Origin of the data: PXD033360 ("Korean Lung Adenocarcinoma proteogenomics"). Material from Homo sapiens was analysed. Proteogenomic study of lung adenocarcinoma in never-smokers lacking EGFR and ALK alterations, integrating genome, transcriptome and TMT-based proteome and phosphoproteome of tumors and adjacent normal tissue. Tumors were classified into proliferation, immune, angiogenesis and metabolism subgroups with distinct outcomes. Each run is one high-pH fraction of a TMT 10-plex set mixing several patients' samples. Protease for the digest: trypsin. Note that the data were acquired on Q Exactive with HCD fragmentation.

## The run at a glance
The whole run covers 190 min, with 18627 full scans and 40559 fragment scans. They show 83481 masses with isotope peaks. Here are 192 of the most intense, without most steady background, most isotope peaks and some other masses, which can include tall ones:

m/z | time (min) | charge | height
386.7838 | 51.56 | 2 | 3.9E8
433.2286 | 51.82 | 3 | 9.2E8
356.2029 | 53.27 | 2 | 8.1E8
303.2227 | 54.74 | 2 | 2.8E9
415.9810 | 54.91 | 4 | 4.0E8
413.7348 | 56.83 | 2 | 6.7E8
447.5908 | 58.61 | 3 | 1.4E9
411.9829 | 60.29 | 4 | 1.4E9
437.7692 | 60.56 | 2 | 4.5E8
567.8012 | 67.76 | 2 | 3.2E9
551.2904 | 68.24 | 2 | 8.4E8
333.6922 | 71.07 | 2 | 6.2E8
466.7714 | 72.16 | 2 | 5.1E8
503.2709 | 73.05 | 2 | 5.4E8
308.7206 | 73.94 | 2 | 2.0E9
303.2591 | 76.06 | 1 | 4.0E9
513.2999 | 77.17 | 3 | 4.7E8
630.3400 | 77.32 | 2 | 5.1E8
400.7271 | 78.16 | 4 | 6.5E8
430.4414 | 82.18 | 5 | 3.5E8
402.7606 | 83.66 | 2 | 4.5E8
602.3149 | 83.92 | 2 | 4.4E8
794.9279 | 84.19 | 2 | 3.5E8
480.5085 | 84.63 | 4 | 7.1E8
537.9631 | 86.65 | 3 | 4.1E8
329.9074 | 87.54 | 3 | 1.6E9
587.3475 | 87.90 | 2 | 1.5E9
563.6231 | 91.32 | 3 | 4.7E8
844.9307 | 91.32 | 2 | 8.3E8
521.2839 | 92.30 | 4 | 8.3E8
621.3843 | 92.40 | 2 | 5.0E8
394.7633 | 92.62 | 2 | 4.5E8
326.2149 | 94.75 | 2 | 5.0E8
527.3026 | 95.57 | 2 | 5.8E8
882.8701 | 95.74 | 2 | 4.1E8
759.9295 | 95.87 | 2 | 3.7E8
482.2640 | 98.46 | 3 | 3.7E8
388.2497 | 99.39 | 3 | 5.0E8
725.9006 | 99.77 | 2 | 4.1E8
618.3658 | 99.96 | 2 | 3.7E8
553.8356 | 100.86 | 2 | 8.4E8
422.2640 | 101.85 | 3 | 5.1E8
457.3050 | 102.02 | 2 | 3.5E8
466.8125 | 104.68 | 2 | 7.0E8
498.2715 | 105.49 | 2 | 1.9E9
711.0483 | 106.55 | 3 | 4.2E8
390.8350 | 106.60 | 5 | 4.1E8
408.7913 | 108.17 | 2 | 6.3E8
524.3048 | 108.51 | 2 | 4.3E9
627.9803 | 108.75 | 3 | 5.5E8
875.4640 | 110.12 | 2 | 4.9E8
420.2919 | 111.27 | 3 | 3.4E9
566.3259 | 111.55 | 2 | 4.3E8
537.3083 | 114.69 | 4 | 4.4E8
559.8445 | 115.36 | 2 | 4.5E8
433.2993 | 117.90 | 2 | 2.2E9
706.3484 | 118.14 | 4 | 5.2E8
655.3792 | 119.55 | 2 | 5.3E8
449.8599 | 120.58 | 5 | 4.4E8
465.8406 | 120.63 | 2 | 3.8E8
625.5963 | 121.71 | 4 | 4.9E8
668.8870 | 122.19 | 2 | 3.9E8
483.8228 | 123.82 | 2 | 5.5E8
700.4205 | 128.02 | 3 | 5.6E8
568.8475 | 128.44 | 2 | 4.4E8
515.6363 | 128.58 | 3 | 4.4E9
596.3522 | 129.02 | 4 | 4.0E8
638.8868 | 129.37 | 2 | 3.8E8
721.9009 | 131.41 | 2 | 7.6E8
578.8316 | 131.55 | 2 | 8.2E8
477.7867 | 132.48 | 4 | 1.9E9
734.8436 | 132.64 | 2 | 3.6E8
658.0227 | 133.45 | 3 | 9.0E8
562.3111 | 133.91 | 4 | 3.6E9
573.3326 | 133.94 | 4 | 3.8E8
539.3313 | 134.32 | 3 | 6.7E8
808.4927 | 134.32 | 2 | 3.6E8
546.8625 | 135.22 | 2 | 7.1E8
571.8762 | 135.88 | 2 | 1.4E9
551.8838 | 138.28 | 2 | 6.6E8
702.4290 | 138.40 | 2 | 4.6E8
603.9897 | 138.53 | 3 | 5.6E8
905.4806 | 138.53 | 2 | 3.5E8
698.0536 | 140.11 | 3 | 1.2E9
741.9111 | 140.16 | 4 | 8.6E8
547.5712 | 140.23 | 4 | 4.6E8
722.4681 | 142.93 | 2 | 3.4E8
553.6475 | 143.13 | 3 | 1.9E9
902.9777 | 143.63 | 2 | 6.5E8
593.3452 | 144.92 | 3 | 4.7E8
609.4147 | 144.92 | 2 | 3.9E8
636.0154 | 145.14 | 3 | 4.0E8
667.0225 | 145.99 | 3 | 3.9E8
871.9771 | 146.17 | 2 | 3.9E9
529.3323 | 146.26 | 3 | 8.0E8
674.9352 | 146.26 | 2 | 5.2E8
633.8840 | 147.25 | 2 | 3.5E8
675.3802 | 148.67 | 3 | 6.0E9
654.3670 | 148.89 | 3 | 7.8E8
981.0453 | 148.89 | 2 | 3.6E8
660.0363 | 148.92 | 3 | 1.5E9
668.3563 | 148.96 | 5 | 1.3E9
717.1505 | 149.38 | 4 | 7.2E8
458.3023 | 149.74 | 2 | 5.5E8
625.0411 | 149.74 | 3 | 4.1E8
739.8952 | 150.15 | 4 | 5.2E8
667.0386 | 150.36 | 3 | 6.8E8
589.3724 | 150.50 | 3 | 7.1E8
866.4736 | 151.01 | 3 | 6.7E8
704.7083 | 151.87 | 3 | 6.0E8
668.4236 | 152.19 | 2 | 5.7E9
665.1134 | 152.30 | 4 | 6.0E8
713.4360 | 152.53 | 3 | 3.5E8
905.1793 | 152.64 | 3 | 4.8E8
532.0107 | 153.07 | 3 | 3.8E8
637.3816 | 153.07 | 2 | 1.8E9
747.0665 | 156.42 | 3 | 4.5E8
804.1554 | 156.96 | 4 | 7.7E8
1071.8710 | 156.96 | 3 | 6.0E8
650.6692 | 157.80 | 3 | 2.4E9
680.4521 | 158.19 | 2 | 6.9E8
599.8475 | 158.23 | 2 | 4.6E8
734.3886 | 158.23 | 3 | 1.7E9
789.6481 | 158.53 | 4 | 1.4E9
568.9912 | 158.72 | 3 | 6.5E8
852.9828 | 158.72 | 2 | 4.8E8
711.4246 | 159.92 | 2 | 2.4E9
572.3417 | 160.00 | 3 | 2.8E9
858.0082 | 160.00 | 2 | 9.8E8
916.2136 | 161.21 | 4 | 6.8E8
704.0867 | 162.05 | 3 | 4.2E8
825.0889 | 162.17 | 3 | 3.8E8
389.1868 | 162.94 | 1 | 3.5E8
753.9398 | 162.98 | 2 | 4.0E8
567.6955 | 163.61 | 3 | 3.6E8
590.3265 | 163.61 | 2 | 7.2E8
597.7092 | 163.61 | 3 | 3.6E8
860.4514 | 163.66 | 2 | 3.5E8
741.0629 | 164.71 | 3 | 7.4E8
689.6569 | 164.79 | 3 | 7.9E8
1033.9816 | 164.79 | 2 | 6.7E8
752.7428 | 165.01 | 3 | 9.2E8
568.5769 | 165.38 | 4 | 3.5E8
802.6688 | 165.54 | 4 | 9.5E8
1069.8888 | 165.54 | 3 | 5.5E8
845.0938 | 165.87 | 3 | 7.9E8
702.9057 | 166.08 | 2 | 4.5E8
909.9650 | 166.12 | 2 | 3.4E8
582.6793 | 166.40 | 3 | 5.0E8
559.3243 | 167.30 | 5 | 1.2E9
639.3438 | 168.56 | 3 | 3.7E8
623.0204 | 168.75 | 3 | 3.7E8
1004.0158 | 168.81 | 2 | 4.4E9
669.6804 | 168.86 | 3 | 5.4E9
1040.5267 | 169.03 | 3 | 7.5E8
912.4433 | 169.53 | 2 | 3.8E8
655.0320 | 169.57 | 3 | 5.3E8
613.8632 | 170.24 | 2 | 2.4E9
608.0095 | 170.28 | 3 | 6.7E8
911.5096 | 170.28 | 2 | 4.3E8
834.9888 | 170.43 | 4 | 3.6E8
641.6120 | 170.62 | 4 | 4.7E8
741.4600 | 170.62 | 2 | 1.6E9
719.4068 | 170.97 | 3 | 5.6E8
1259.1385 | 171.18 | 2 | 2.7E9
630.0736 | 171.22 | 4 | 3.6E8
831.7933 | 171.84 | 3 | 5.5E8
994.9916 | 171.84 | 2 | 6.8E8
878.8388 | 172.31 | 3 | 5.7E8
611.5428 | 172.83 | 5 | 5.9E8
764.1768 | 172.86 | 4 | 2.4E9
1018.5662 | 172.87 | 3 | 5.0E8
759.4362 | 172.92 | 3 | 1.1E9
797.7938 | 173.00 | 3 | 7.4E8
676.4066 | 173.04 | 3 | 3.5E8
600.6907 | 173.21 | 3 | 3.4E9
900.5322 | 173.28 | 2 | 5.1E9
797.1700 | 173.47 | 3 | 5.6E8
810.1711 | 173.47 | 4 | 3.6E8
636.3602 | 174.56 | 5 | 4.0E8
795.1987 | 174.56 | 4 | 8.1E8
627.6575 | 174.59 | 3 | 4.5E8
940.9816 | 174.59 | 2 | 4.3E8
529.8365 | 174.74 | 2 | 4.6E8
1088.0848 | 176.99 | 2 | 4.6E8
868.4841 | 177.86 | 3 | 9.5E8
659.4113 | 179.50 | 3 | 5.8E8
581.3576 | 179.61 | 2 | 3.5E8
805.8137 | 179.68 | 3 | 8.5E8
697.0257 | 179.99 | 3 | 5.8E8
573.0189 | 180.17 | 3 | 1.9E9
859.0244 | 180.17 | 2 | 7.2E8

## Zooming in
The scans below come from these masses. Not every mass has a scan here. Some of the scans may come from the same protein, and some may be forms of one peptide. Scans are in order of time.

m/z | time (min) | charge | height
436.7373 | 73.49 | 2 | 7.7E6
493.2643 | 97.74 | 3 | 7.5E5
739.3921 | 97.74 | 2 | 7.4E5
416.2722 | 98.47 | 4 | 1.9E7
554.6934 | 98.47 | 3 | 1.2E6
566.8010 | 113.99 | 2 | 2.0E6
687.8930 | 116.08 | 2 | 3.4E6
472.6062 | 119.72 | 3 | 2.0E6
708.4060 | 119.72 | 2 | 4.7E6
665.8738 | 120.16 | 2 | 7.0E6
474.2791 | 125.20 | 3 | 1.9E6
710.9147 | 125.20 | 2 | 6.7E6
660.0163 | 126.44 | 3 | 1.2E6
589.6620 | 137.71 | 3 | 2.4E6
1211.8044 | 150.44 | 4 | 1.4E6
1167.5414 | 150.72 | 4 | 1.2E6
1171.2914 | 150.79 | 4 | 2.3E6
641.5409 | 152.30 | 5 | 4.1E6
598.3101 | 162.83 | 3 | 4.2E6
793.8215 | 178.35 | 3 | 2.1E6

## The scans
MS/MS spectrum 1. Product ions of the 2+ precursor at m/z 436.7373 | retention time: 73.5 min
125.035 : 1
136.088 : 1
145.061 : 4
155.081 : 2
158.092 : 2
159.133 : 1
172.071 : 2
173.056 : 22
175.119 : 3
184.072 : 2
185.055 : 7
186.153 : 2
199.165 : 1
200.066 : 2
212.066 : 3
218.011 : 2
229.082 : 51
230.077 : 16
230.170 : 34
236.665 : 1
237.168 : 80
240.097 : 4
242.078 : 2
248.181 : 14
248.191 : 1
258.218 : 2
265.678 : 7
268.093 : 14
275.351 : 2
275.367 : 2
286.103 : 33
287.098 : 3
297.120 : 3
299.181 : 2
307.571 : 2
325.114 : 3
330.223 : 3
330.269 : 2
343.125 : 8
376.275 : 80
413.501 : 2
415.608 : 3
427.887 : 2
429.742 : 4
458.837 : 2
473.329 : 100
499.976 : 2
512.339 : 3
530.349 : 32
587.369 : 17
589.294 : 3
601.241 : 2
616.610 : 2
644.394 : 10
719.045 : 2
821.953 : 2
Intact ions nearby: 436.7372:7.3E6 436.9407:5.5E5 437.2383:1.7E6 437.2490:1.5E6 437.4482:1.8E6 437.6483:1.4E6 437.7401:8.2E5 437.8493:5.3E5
Best hit: [Acetyl]-ADGGGPK[TMT6plex] (very strong, 99%)
Explained peaks: 473.329 [y2+]; 376.275 [y1+]; 229.082 [b2+]; 230.170 [whole tag]; 286.103 [b3+]; 530.349 [y3+]; 173.056 [internal DG]; 587.369 [y4+]; 230.077 [internal DGG]; 268.093 [b3-H2O+]; 644.394 [y5+]; 343.125 [b4+]; 145.061 [internal DG-CO]; 325.114 [b4-H2O+]; 512.339 [y3-H2O+]; 287.098 [internal DGGG]; 172.071 [internal GGG]; 155.081 [internal GP]

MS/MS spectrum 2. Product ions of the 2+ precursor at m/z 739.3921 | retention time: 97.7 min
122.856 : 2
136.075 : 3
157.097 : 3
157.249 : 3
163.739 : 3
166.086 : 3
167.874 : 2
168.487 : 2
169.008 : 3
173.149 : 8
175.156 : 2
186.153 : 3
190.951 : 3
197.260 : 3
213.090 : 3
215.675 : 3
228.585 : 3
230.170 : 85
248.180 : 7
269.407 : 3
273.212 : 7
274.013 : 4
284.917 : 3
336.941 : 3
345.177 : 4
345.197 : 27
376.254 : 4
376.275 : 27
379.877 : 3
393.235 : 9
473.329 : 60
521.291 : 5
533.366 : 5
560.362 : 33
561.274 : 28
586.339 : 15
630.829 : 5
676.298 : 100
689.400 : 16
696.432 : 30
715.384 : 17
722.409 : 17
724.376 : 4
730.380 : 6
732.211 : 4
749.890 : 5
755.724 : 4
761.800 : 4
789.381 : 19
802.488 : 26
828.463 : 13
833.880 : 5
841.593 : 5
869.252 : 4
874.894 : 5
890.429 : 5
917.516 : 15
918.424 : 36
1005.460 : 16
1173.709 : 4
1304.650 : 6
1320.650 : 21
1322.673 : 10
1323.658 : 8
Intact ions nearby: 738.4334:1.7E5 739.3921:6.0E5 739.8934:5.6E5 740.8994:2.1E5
Best hit: [TMT6plex]-DTDDIESPK[TMT6plex] (very strong, 99%)
Explained peaks: 676.298 [b4+]; 230.170 [whole tag]; 473.329 [y2+]; 918.424 [b6+]; 560.362 [y3+]; 561.274 [b3+]; 376.275 [y1+]; 345.197 [b1+]; 802.488 [y5+]; 789.381 [b5+]; 689.400 [y4+]; 1005.460 [b7+]; 917.516 [y6+]; 393.235 [y5-NH3++]; 730.380 [p-H2O++]; 890.429 [a6+]

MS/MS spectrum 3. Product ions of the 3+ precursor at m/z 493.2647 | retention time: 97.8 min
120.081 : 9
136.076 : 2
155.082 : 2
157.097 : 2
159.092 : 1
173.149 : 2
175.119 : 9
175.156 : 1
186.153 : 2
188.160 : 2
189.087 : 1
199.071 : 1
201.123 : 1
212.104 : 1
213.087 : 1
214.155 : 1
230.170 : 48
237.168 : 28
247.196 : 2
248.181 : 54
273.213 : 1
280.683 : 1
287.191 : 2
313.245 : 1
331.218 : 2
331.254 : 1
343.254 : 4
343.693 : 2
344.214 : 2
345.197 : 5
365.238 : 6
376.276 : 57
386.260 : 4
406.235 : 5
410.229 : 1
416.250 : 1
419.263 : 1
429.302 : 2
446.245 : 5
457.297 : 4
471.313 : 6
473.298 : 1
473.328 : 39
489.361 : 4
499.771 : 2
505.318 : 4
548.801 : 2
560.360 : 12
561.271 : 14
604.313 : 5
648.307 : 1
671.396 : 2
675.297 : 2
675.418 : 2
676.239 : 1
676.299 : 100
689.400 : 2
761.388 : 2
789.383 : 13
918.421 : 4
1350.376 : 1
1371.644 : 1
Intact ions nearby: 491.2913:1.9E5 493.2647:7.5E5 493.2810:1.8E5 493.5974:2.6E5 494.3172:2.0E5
The same neutral mass as scan 2, in a different charge state and at about the same time. Shared peaks include scan 2's b3+, b4+, b5+, b6+, y1+, y2+, y3+ and y4+.
Best hit: [TMT6plex]-DTDDIESPK[TMT6plex] (very strong, 99%)
Explained peaks: 676.299 [b4+]; 376.276 [y1+]; 230.170 [whole tag]; 473.328 [y2+]; 237.168 [y2++]; 561.271 [b3+]; 789.383 [b5+]; 560.360 [y3+]; 345.197 [b1+]; 446.245 [b2+]; 918.421 [b6+]; 761.388 [a5+]; 689.400 [y4+]; 671.396 [y4-H2O+]; 648.307 [a4+]; 280.683 [y3++]

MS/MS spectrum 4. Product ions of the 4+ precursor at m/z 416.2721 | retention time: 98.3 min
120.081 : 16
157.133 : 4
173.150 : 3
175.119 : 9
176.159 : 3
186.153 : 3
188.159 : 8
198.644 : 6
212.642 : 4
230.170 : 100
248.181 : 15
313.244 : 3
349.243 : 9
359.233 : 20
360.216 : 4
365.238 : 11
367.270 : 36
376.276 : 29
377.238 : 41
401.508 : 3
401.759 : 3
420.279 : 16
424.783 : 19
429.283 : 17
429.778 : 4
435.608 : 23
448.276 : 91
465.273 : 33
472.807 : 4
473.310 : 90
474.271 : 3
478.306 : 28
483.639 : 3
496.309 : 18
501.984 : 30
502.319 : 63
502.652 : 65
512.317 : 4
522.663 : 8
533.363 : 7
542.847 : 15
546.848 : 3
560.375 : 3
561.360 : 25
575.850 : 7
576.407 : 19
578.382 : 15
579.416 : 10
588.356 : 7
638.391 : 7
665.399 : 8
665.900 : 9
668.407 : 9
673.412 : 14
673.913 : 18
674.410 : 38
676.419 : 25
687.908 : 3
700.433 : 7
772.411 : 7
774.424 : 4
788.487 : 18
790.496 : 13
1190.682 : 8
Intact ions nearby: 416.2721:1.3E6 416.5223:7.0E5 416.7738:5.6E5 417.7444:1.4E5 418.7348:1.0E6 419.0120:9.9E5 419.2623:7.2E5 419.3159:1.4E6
Best hit: [TMT6plex]-FAIRPDK[TMT6plex]K[TMT6plex] (very strong, 99%)
Explained peaks: 230.170 [whole tag]; 448.276 [b2+]; 473.310 [y4++]; 377.238 [b1+]; 367.270 [y2++]; 465.273 [b6++]; 376.276 [y1+]; 561.360 [b3+]; 359.233 [b4++]; 424.783 [y3++]; 429.283 [y7+++]; 420.279 [a2+]; 120.081 [immonium F]; 542.847 [y5-NH3++]; 349.243 [a1+]; 700.433 [b4-NH3+]; 533.363 [a3+]

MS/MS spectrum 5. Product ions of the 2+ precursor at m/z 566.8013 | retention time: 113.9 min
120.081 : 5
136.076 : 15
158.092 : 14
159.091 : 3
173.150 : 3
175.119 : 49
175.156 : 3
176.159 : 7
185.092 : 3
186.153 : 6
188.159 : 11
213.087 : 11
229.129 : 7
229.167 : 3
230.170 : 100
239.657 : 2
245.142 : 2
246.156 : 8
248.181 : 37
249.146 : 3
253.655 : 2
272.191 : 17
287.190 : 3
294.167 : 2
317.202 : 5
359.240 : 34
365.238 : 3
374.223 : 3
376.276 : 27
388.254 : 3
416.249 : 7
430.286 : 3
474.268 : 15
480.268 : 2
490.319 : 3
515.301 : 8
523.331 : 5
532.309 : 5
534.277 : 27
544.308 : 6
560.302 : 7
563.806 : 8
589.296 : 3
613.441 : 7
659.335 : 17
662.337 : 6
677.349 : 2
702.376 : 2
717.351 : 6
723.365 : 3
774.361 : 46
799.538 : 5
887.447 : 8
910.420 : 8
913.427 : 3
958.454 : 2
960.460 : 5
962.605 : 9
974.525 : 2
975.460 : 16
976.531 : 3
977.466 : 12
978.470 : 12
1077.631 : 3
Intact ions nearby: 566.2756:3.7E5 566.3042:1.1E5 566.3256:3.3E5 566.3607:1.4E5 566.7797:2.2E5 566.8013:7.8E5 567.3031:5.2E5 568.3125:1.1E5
Best hit: [TMT6plex]-WQDDLAR (very strong, 99%)
Explained peaks: 230.170 [whole tag]; 175.119 [y1+]; 774.361 [b4+]; 359.240 [y3+]; 659.335 [b3+]; 474.268 [y4+]; 158.092 [y1-NH3+]; 246.156 [y2+]; 887.447 [b5+]; 416.249 [b1+]; 229.129 [y2-NH3+]; 544.308 [b2+]; 717.351 [y6+]; 388.254 [a1+]; 589.296 [y5+]; 159.091 [immonium W]

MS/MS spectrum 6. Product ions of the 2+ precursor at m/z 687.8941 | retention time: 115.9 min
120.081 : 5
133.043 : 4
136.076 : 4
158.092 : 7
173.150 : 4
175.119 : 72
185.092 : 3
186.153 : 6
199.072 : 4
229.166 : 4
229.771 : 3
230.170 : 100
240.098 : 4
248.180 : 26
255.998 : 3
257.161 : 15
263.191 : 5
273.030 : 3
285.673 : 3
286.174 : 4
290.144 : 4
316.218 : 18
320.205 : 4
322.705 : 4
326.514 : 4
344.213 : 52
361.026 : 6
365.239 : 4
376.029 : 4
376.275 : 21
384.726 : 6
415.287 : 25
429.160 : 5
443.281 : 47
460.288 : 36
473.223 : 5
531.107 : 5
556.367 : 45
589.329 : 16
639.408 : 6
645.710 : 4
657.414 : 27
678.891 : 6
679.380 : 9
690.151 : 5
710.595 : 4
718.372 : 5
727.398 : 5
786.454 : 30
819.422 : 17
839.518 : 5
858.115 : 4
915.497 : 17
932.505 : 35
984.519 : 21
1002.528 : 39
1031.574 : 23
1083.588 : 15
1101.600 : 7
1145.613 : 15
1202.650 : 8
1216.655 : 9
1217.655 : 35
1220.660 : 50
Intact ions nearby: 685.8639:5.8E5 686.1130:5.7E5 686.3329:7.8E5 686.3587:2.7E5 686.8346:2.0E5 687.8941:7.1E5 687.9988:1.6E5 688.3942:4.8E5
Best hit: [TMT6plex]-NVLTEESVVR (very strong, 99%)
Explained peaks: 230.170 [whole tag]; 175.119 [y1+]; 344.213 [b1+]; 443.281 [b2+]; 556.367 [b3+]; 1002.528 [b7+]; 460.288 [y4+]; 932.505 [y8+]; 786.454 [b5+]; 657.414 [b4+]; 415.287 [a2+]; 1031.574 [y9+]; 984.519 [b7-H2O+]; 316.218 [a1+]; 915.497 [b6+]; 819.422 [y7+]; 589.329 [y5+]; 257.161 [y2-NH3+]; 1083.588 [b8-H2O+]; 679.380 [p-NH3++]; 1101.600 [b8+]; 158.092 [y1-NH3+]; 639.408 [b4-H2O+]; 678.891 [p-H2O++]; 473.223 [internal LTEE]; 718.372 [y6+]; 286.174 [internal SVV]

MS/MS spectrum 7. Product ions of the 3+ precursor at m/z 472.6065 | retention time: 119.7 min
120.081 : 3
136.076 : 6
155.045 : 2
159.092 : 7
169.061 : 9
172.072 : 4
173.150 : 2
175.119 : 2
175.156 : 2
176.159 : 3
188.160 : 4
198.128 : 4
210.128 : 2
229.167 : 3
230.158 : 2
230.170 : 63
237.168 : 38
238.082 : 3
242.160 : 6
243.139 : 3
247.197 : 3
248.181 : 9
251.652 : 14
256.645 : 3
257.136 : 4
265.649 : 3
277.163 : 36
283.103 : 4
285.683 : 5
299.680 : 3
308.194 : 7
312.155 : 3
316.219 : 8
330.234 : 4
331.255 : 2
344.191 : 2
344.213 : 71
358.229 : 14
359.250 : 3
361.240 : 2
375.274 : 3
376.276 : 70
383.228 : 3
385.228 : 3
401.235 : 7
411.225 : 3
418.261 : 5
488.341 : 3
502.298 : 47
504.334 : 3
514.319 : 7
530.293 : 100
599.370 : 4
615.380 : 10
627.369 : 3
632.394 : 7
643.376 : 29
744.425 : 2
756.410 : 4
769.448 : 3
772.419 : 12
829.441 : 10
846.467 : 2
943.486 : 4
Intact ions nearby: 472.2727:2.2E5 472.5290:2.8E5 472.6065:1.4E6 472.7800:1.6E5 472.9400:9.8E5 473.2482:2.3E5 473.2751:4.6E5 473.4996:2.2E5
Best hit: [TMT6plex]-NWIEGNPK[TMT6plex] (very strong, 99%)
Explained peaks: 530.293 [b2+]; 344.213 [b1+]; 376.276 [y1+]; 230.170 [whole tag]; 502.298 [a2+]; 237.168 [y2++]; 643.376 [b3+]; 772.419 [b4+]; 829.441 [b5+]; 615.380 [a3+]; 316.219 [a1+]; 159.092 [immonium W]; 756.410 [y5-NH3+]; 172.072 [internal GN]; 943.486 [b6+]; 627.369 [y4-NH3+]; 359.250 [y1-NH3+]; 744.425 [a4+]

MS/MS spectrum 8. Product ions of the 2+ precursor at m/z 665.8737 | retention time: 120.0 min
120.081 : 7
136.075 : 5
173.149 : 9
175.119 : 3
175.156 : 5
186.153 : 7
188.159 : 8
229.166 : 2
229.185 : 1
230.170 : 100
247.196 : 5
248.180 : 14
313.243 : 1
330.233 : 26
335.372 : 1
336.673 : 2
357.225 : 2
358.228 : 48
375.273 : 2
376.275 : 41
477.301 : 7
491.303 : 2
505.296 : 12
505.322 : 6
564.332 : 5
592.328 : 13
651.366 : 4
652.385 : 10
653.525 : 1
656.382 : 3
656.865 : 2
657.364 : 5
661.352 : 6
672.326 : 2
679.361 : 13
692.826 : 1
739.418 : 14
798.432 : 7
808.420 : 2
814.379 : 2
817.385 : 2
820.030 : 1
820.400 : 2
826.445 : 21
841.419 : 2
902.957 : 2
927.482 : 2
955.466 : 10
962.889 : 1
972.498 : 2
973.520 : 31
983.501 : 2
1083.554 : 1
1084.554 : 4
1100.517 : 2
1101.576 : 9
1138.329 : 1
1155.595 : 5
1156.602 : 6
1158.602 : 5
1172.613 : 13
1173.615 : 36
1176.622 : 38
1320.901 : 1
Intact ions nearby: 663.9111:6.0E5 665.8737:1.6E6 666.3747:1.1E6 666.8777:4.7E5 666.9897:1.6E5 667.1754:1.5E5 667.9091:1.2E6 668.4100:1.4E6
Best hit: [TMT6plex]-QFSSFEK[TMT6plex] (very strong, 99%)
Explained peaks: 230.170 [whole tag]; 358.228 [b1+]; 376.275 [y1+]; 973.520 [y6+]; 330.233 [a1+]; 739.418 [y4+]; 592.328 [b3+]; 679.361 [b4+]; 505.296 [b2+]; 955.466 [b6+]; 652.385 [y3+]; 477.301 [a2+]; 120.081 [immonium F]; 505.322 [y2+]; 661.352 [b4-H2O+]; 657.364 [p-NH3++]; 564.332 [a3+]; 651.366 [a4+]; 927.482 [a6+]; 656.865 [p-H2O++]; 808.420 [b5-H2O+]

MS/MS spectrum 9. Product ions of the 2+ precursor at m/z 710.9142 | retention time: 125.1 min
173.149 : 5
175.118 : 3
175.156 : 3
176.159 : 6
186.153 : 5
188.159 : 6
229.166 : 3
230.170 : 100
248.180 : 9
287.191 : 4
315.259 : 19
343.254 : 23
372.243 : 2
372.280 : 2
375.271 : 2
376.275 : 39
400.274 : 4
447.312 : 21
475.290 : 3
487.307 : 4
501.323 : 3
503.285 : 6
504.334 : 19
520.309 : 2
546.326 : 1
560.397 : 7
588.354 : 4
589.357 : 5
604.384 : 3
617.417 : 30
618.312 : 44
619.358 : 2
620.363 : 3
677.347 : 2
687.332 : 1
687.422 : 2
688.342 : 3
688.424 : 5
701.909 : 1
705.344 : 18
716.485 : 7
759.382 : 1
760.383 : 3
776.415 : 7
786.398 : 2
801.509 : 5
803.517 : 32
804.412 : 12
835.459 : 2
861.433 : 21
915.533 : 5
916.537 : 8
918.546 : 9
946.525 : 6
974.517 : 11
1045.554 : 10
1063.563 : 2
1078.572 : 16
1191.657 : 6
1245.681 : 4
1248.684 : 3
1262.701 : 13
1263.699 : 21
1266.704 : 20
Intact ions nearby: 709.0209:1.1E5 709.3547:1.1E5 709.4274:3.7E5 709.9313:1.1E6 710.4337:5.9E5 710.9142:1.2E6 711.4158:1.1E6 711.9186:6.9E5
Best hit: [TMT6plex]-IC[Carbamidomethyl]DSVGLAK[TMT6plex] (very strong, 99%)
Explained peaks: 230.170 [whole tag]; 618.312 [b3+]; 376.275 [y1+]; 803.517 [y6+]; 617.417 [y4+]; 343.254 [b1+]; 447.312 [y2+]; 861.433 [b6+]; 315.259 [a1+]; 705.344 [b4+]; 1078.572 [y8+]; 804.412 [b5+]; 974.517 [b7+]; 1045.554 [b8+]; 918.546 [y7+]; 560.397 [y3+]; 776.415 [a5+]; 716.485 [y5+]; 503.285 [b2+]; 946.525 [a7+]; 475.290 [a2+]; 786.398 [b5-H2O+]; 677.347 [a4+]; 701.909 [p-H2O++]; 687.332 [b4-H2O+]

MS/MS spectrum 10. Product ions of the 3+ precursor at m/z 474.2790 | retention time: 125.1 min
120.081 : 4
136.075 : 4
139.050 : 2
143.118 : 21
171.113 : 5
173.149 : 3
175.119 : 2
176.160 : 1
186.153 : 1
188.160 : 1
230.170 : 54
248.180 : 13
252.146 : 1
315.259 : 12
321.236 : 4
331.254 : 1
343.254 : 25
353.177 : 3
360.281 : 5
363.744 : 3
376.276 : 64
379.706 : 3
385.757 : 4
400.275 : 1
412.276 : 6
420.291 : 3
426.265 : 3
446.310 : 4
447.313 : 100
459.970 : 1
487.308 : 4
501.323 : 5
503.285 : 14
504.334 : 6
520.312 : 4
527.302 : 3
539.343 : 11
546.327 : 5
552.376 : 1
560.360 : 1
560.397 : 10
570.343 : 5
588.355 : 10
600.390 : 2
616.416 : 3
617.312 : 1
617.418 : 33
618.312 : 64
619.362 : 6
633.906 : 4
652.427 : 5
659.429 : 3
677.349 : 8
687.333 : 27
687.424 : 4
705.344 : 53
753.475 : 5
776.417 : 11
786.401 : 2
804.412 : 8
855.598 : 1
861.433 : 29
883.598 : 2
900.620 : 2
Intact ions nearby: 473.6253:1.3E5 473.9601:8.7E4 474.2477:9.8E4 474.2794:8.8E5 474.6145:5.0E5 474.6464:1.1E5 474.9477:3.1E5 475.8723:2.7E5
The same neutral mass as scan 9, in a different charge state and at about the same time. The peaks in common include that scan's b3+, b4+, b5+, b6+, y1+, y2+, y3+ and y4+.
Best hit: [TMT6plex]-IC[Carbamidomethyl]DSVGLAK[TMT6plex] (very strong, 99%)
Explained peaks: 447.313 [y2+]; 376.276 [y1+]; 618.312 [b3+]; 230.170 [whole tag]; 705.344 [b4+]; 617.418 [y4+]; 861.433 [b6+]; 687.333 [b4-H2O+]; 343.254 [b1+]; 143.118 [internal GL-CO]; 503.285 [b2+]; 315.259 [a1+]; 776.417 [a5+]; 560.397 [y3+]; 677.349 [a4+]; 804.412 [b5+]; 171.113 [internal GL]; 786.401 [b5-H2O+]; 600.390 [y4-NH3+]

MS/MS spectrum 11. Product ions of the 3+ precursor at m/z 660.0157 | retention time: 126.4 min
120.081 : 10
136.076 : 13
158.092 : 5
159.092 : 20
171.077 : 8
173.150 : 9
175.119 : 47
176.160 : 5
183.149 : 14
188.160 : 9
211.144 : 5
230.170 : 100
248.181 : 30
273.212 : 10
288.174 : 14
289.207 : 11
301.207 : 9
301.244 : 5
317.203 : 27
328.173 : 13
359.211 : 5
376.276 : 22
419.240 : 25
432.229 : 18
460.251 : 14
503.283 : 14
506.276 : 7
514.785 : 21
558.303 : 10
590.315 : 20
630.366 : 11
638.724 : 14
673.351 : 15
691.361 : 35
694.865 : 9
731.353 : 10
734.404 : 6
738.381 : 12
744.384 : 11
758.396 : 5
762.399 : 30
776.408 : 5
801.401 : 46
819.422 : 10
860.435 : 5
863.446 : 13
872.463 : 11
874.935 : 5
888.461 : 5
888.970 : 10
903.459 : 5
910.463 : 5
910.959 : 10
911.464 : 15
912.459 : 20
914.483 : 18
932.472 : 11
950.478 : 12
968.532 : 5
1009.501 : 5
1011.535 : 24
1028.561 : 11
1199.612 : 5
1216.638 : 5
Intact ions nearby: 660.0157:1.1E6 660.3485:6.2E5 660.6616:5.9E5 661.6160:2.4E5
Best hit: [TMT6plex]-SWSTATSPLGGERPFR (very strong, 99%)
Explained peaks: 230.170 [whole tag]; 175.119 [y1+]; 801.401 [y7-NH3+]; 691.361 [b4+]; 762.399 [b5+]; 317.203 [b1+]; 419.240 [y3+]; 1011.535 [y9-NH3+]; 514.785 [y9++]; 159.092 [immonium W]; 590.315 [b3+]; 914.483 [y8-NH3+]; 673.351 [b4-H2O+]; 288.174 [y4++]; 183.149 [internal PL-CO]; 503.283 [b2+]; 863.446 [b6+]; 950.478 [b7+]; 738.381 [y14++]; 744.384 [b5-H2O+]; 289.207 [a1+]; 932.472 [b7-H2O+]; 1028.561 [y9+]; 120.081 [immonium F]; 558.303 [y10++]; 694.865 [y13++]; 506.276 [y9-NH3++]; 734.404 [a5+]; 1216.638 [y11+]; 211.144 [internal PL]; 158.092 [y1-NH3+]

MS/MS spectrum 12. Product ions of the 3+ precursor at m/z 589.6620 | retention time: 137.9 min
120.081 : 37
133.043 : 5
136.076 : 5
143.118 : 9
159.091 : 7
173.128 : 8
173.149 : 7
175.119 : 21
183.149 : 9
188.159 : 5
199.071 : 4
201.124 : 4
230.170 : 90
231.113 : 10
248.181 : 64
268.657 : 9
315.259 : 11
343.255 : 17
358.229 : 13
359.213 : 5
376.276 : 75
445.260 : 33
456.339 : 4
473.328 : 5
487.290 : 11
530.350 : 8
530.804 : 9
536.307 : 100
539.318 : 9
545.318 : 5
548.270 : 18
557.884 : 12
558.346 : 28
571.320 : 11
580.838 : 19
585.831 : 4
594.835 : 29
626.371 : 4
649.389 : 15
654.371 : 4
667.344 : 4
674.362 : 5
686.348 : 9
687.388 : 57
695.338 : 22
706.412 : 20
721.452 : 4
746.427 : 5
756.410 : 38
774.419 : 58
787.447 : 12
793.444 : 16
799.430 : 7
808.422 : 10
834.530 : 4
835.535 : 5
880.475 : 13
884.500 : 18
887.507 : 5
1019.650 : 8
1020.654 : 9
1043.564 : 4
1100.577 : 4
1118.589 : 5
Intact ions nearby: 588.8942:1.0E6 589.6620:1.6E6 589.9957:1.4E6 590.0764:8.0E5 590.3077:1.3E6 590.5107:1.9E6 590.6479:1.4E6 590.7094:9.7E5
Best hit: [TMT6plex]-QSLESLSSGLC[Carbamidomethyl]K[TMT6plex] (very strong, 99%)
Explained peaks: 536.307 [y2+]; 230.170 [whole tag]; 376.276 [y1+]; 774.419 [b5+]; 687.388 [b4+]; 756.410 [b5-H2O+]; 445.260 [b2+]; 558.346 [b3+]; 706.412 [y4+]; 793.444 [y5+]; 649.389 [y3+]; 880.475 [y6+]; 358.229 [b1+]; 268.657 [y2++]; 173.128 [internal SL-CO]; 530.350 [a3+]; 133.043 [immonium C(cam)]; 1118.589 [b9+]; 887.507 [b6+]; 746.427 [a5+]; 201.124 [internal SL]; 1100.577 [b9-H2O+]; 1043.564 [b8-H2O+]

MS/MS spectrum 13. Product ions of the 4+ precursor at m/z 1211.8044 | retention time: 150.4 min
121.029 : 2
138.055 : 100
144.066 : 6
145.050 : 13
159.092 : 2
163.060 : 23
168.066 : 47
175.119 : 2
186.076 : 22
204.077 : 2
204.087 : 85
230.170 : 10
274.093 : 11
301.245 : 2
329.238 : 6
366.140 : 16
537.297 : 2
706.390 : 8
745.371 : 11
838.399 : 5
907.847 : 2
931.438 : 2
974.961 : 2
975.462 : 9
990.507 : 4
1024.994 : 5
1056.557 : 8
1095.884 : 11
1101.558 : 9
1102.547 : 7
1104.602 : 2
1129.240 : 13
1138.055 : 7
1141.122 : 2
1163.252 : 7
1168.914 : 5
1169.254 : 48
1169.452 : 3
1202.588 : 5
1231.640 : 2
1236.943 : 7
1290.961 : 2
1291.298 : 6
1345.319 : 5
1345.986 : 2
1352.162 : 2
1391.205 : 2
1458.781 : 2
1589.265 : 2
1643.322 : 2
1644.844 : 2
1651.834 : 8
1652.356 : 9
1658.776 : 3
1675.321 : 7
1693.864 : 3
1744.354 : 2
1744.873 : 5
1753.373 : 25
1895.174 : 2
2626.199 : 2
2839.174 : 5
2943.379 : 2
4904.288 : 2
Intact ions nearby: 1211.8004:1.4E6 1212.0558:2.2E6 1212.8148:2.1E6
Best hit: [TMT6plex]-VN[Glycan:HexNAc2Hex7]GTWLQAGVVSWGEGC[Carbamidomethyl]AQPNRPGIYTR at M+1 (strong, 90%)
Explained peaks: 138.055 [oxonium HexNAc fragment]; 204.087 [oxonium HexNAc]; 1169.254 [Y1+++]; 168.066 [oxonium HexNAc-2H2O]; 1753.373 [Y1++]; 186.076 [oxonium HexNAc-H2O]; 366.140 [oxonium HexHexNAc]; 745.371 [y13++]; 230.170 [whole tag]; 1101.558 [Y0+++]; 975.462 [y17++ M+1]; 1056.557 [y9-NH3+]; 1651.834 [Y0++]; 706.390 [y6+]; 1138.055 [y21++]; 1236.943 [Y2+++]; 1102.547 [y20++]; 1291.298 [Y3+++ M+1]; 144.066 [oxonium HexNAc fragment]; 329.238 [b1+]; 838.399 [y15++]; 1658.776 [y15-NH3+]; 175.119 [y1+]; 301.245 [a1+]; 974.961 [y17++]; 1290.961 [Y3+++]; 931.438 [y16++]; 537.297 [y9++]; 159.092 [immonium W]

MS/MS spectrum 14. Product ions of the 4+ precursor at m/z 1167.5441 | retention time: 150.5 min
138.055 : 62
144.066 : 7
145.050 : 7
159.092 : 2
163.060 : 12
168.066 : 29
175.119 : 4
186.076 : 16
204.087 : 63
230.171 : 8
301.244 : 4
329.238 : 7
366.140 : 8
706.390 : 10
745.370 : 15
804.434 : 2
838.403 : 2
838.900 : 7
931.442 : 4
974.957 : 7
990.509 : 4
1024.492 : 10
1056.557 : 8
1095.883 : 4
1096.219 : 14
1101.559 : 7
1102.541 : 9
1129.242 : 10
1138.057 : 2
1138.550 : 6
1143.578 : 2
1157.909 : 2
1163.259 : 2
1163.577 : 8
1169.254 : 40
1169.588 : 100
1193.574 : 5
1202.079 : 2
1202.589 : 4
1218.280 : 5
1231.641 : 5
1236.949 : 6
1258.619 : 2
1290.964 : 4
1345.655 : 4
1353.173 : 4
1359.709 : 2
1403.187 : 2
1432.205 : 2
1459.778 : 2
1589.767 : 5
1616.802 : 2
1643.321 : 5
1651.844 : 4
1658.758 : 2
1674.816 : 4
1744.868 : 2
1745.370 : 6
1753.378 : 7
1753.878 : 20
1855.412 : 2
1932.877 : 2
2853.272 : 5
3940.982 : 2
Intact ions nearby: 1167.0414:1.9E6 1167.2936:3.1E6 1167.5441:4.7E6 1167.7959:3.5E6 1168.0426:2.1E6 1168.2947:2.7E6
Best hit: [TMT6plex]-VNGTWLQAGVVSWGEGC[Carbamidomethyl]AQPNRPGIYTR plus an N-glycan near 1362 Da; its composition is open, taking the precursor as the M+2 isotope peak (strong, 90%)
Explained peaks: 1169.588 [Y1+++ M+1]; 204.087 [oxonium HexNAc]; 138.055 [oxonium HexNAc fragment]; 1169.254 [Y1+++]; 168.066 [oxonium HexNAc-2H2O]; 1753.878 [Y1++ M+1]; 186.076 [oxonium HexNAc-H2O]; 745.370 [y13++]; 706.390 [y6+]; 1024.492 [y18++]; 1102.541 [y20++]; 1056.557 [y9-NH3+]; 230.171 [whole tag]; 366.140 [oxonium HexHexNAc]; 974.957 [y17++]; 329.238 [b1+]; 1753.378 [Y1++]; 1101.559 [Y0+++]; 144.066 [oxonium HexNAc fragment]; 1236.949 [Y2+++]; 1138.550 [y21++ M+1]; 1193.574 [y22-NH3++]; 1290.964 [Y3+++]; 931.442 [y16++]; 1202.589 [y22++ M+1]; 1651.844 [Y0++]; 175.119 [y1+]; 301.244 [a1+]; 159.092 [immonium W]; 1202.079 [y22++]; 1258.619 [y23++]; 1138.057 [y21++]; 838.403 [y15++]; 1658.758 [y15-NH3+]

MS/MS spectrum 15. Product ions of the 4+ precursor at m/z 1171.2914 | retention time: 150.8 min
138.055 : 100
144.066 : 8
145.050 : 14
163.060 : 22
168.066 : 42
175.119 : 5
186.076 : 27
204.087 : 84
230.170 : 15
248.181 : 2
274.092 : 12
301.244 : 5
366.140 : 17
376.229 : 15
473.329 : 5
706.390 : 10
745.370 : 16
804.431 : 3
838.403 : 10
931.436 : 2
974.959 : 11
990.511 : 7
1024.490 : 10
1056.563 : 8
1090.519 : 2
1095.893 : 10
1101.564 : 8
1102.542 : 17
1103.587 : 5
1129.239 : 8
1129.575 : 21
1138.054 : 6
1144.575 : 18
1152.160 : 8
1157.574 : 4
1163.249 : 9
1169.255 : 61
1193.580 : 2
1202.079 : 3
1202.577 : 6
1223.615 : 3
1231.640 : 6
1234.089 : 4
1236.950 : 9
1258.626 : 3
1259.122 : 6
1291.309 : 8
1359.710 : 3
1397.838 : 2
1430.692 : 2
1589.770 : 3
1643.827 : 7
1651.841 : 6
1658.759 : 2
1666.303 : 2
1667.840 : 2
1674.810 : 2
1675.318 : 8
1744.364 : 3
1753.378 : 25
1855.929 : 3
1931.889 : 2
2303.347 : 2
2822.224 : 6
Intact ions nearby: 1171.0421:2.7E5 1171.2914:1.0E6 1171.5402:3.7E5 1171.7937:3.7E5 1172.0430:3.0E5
Best hit: [TMT6plex]-VNGTWLQAGVVSWGEGC[Carbamidomethyl]AQPNRPGIYTR with an N-glycan of about 1378 Da, composition not settled, taking the precursor as the M+1 isotope peak (strong, 90%)
Explained peaks: 138.055 [oxonium HexNAc fragment]; 204.087 [oxonium HexNAc]; 1169.255 [Y1+++]; 168.066 [oxonium HexNAc-2H2O]; 186.076 [oxonium HexNAc-H2O]; 1753.378 [Y1++]; 1102.542 [y20++]; 366.140 [oxonium HexHexNAc]; 745.370 [y13++]; 230.170 [whole tag]; 974.959 [y17++]; 706.390 [y6+]; 838.403 [y15++]; 1024.490 [y18++]; 1236.950 [Y2+++]; 1056.563 [y9-NH3+]; 144.066 [oxonium HexNAc fragment]; 1101.564 [Y0+++]; 1651.841 [Y0++]; 1138.054 [y21++]; 1259.122 [y23++ M+1]; 1202.577 [y22++ M+1]; 301.244 [a1+]; 175.119 [y1+]; 1202.079 [y22++]; 1258.626 [y23++]; 1931.889 [y17-NH3+]; 1430.692 [y26++]; 1193.580 [y22-NH3++]; 1658.759 [y15-NH3+]; 931.436 [y16++]

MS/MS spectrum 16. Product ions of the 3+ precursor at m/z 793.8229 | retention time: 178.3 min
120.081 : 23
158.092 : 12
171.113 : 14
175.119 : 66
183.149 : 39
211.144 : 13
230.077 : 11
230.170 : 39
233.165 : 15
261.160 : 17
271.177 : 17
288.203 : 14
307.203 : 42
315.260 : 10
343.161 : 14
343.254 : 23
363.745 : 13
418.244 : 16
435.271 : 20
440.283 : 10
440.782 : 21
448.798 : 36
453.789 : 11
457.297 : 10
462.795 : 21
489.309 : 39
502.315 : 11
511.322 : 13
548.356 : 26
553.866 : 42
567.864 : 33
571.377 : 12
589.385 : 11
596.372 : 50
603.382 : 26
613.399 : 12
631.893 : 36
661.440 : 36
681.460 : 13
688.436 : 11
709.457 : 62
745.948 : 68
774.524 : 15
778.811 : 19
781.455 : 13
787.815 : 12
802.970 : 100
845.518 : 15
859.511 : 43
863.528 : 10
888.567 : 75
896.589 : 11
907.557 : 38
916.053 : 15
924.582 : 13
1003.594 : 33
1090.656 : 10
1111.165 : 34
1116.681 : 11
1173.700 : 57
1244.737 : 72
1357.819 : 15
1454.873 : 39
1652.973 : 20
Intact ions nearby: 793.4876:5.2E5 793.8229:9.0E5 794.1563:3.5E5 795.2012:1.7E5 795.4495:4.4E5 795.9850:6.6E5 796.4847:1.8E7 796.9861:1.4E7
Best hit: [TMT6plex]-INRLPTPIAGLDNIILFLR at M+1 (very strong, 99%)
Explained peaks: 802.970 [b13++]; 888.567 [y7+]; 1244.737 [y11+]; 745.948 [b12++]; 175.119 [y1+]; 709.457 [b4-NH3+]; 1173.700 [y10+]; 596.372 [b3-NH3+]; 859.511 [b14++]; 307.203 [b3++]; 1454.873 [y13+]; 230.170 [whole tag]; 183.149 [internal LP-CO]; 907.557 [b6-NH3+]; 661.440 [y5+]; 631.893 [b10++]; 567.864 [b8++]; 1003.594 [y8+]; 548.356 [y4+]; 603.382 [b9++]; 343.254 [b1+]; 120.081 [immonium F]; 462.795 [b6++]; 435.271 [y3+]; 1652.973 [y15+]; 261.160 [internal LF]; 271.177 [y2-NH3+]; 418.244 [y3-NH3+]; 774.524 [y6+]; 1357.819 [y12+]; 916.053 [b15++]; 233.165 [internal LF-CO]; 288.203 [y2+]; 343.161 [internal LDN]; 171.113 [internal GL]; 924.582 [b6+]; 211.144 [internal LP]; 363.745 [b4++]; 511.322 [b7++]; 787.815 [p-NH3+++]; 613.399 [b3+]; 158.092 [y1-NH3+]; 1116.681 [y9+]; 453.789 [b6-H2O++]; 502.315 [b7-H2O++]; 230.077 [internal DN]; 896.589 [a6+]; 688.436 [b11++]; 315.260 [a1+]; 457.297 [b2+]

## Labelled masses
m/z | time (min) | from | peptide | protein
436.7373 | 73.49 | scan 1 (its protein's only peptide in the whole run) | [Acetyl]-ADGGGPK[TMT6plex] | TMEM245 (rests on one peptide)
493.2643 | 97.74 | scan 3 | [TMT6plex]-DTDDIESPK[TMT6plex] | LIMCH1
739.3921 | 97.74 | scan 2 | [TMT6plex]-DTDDIESPK[TMT6plex] | LIMCH1
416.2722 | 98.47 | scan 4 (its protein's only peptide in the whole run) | [TMT6plex]-FAIRPDK[TMT6plex]K[TMT6plex] | CYB5R3 (rests on one peptide)
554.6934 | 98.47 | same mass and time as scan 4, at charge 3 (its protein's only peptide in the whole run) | [TMT6plex]-FAIRPDK[TMT6plex]K[TMT6plex] | CYB5R3 (rests on one peptide)
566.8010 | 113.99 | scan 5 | [TMT6plex]-WQDDLAR | LIMCH1
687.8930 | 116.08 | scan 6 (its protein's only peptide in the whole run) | [TMT6plex]-NVLTEESVVR | C5AR1 (rests on one peptide)
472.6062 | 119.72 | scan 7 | [TMT6plex]-NWIEGNPK[TMT6plex] | RIGI
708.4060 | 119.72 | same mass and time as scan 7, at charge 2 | [TMT6plex]-NWIEGNPK[TMT6plex] | RIGI
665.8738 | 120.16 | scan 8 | [TMT6plex]-QFSSFEK[TMT6plex] | RIGI
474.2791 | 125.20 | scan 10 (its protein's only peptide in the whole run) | [TMT6plex]-IC[Carbamidomethyl]DSVGLAK[TMT6plex] | APPL1 (rests on one peptide)
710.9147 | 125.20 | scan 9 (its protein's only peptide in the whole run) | [TMT6plex]-IC[Carbamidomethyl]DSVGLAK[TMT6plex] | APPL1 (rests on one peptide)
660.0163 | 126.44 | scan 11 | [TMT6plex]-SWSTATSPLGGERPFR | LIMCH1
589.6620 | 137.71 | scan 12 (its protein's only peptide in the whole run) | [TMT6plex]-QSLESLSSGLC[Carbamidomethyl]K[TMT6plex] | KDM3B (rests on one peptide)
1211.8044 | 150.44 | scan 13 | [TMT6plex]-VN[Glycan:HexNAc2Hex7]GTWLQAGVVSWGEGC[Carbamidomethyl]AQPNRPGIYTR at M+1 | TPSB2 (or a close relative)
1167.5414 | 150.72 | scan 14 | [TMT6plex]-VNGTWLQAGVVSWGEGC[Carbamidomethyl]AQPNRPGIYTR with an N-glycan of about 1362 Da, composition not settled, taking the precursor as the M+2 isotope peak | TPSB2 (or a close relative)
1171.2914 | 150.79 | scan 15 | [TMT6plex]-VNGTWLQAGVVSWGEGC[Carbamidomethyl]AQPNRPGIYTR with an N-glycan of about 1378 Da, composition not settled, taking the precursor as the M+1 isotope peak | TPSB2 (or a close relative)
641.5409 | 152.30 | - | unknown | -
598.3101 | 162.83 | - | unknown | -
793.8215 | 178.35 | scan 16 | [TMT6plex]-INRLPTPIAGLDNIILFLR at M+1 | LIMCH1

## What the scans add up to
- Scans 2, 3, 5, 11 and 16: 4 peptides of LIM and calponin homology domains-containing protein 1 (LIMCH1, Q9UPQ0). These scans cover residues 69-87, 163-171, 297-312 and 364-370 of its 1083 residues.
- Scans 7 and 8: 2 peptides of Antiviral innate immune response receptor RIG-I (RIGI, O95786). These scans cover residues 645-652 and 852-858 of its 925 residues.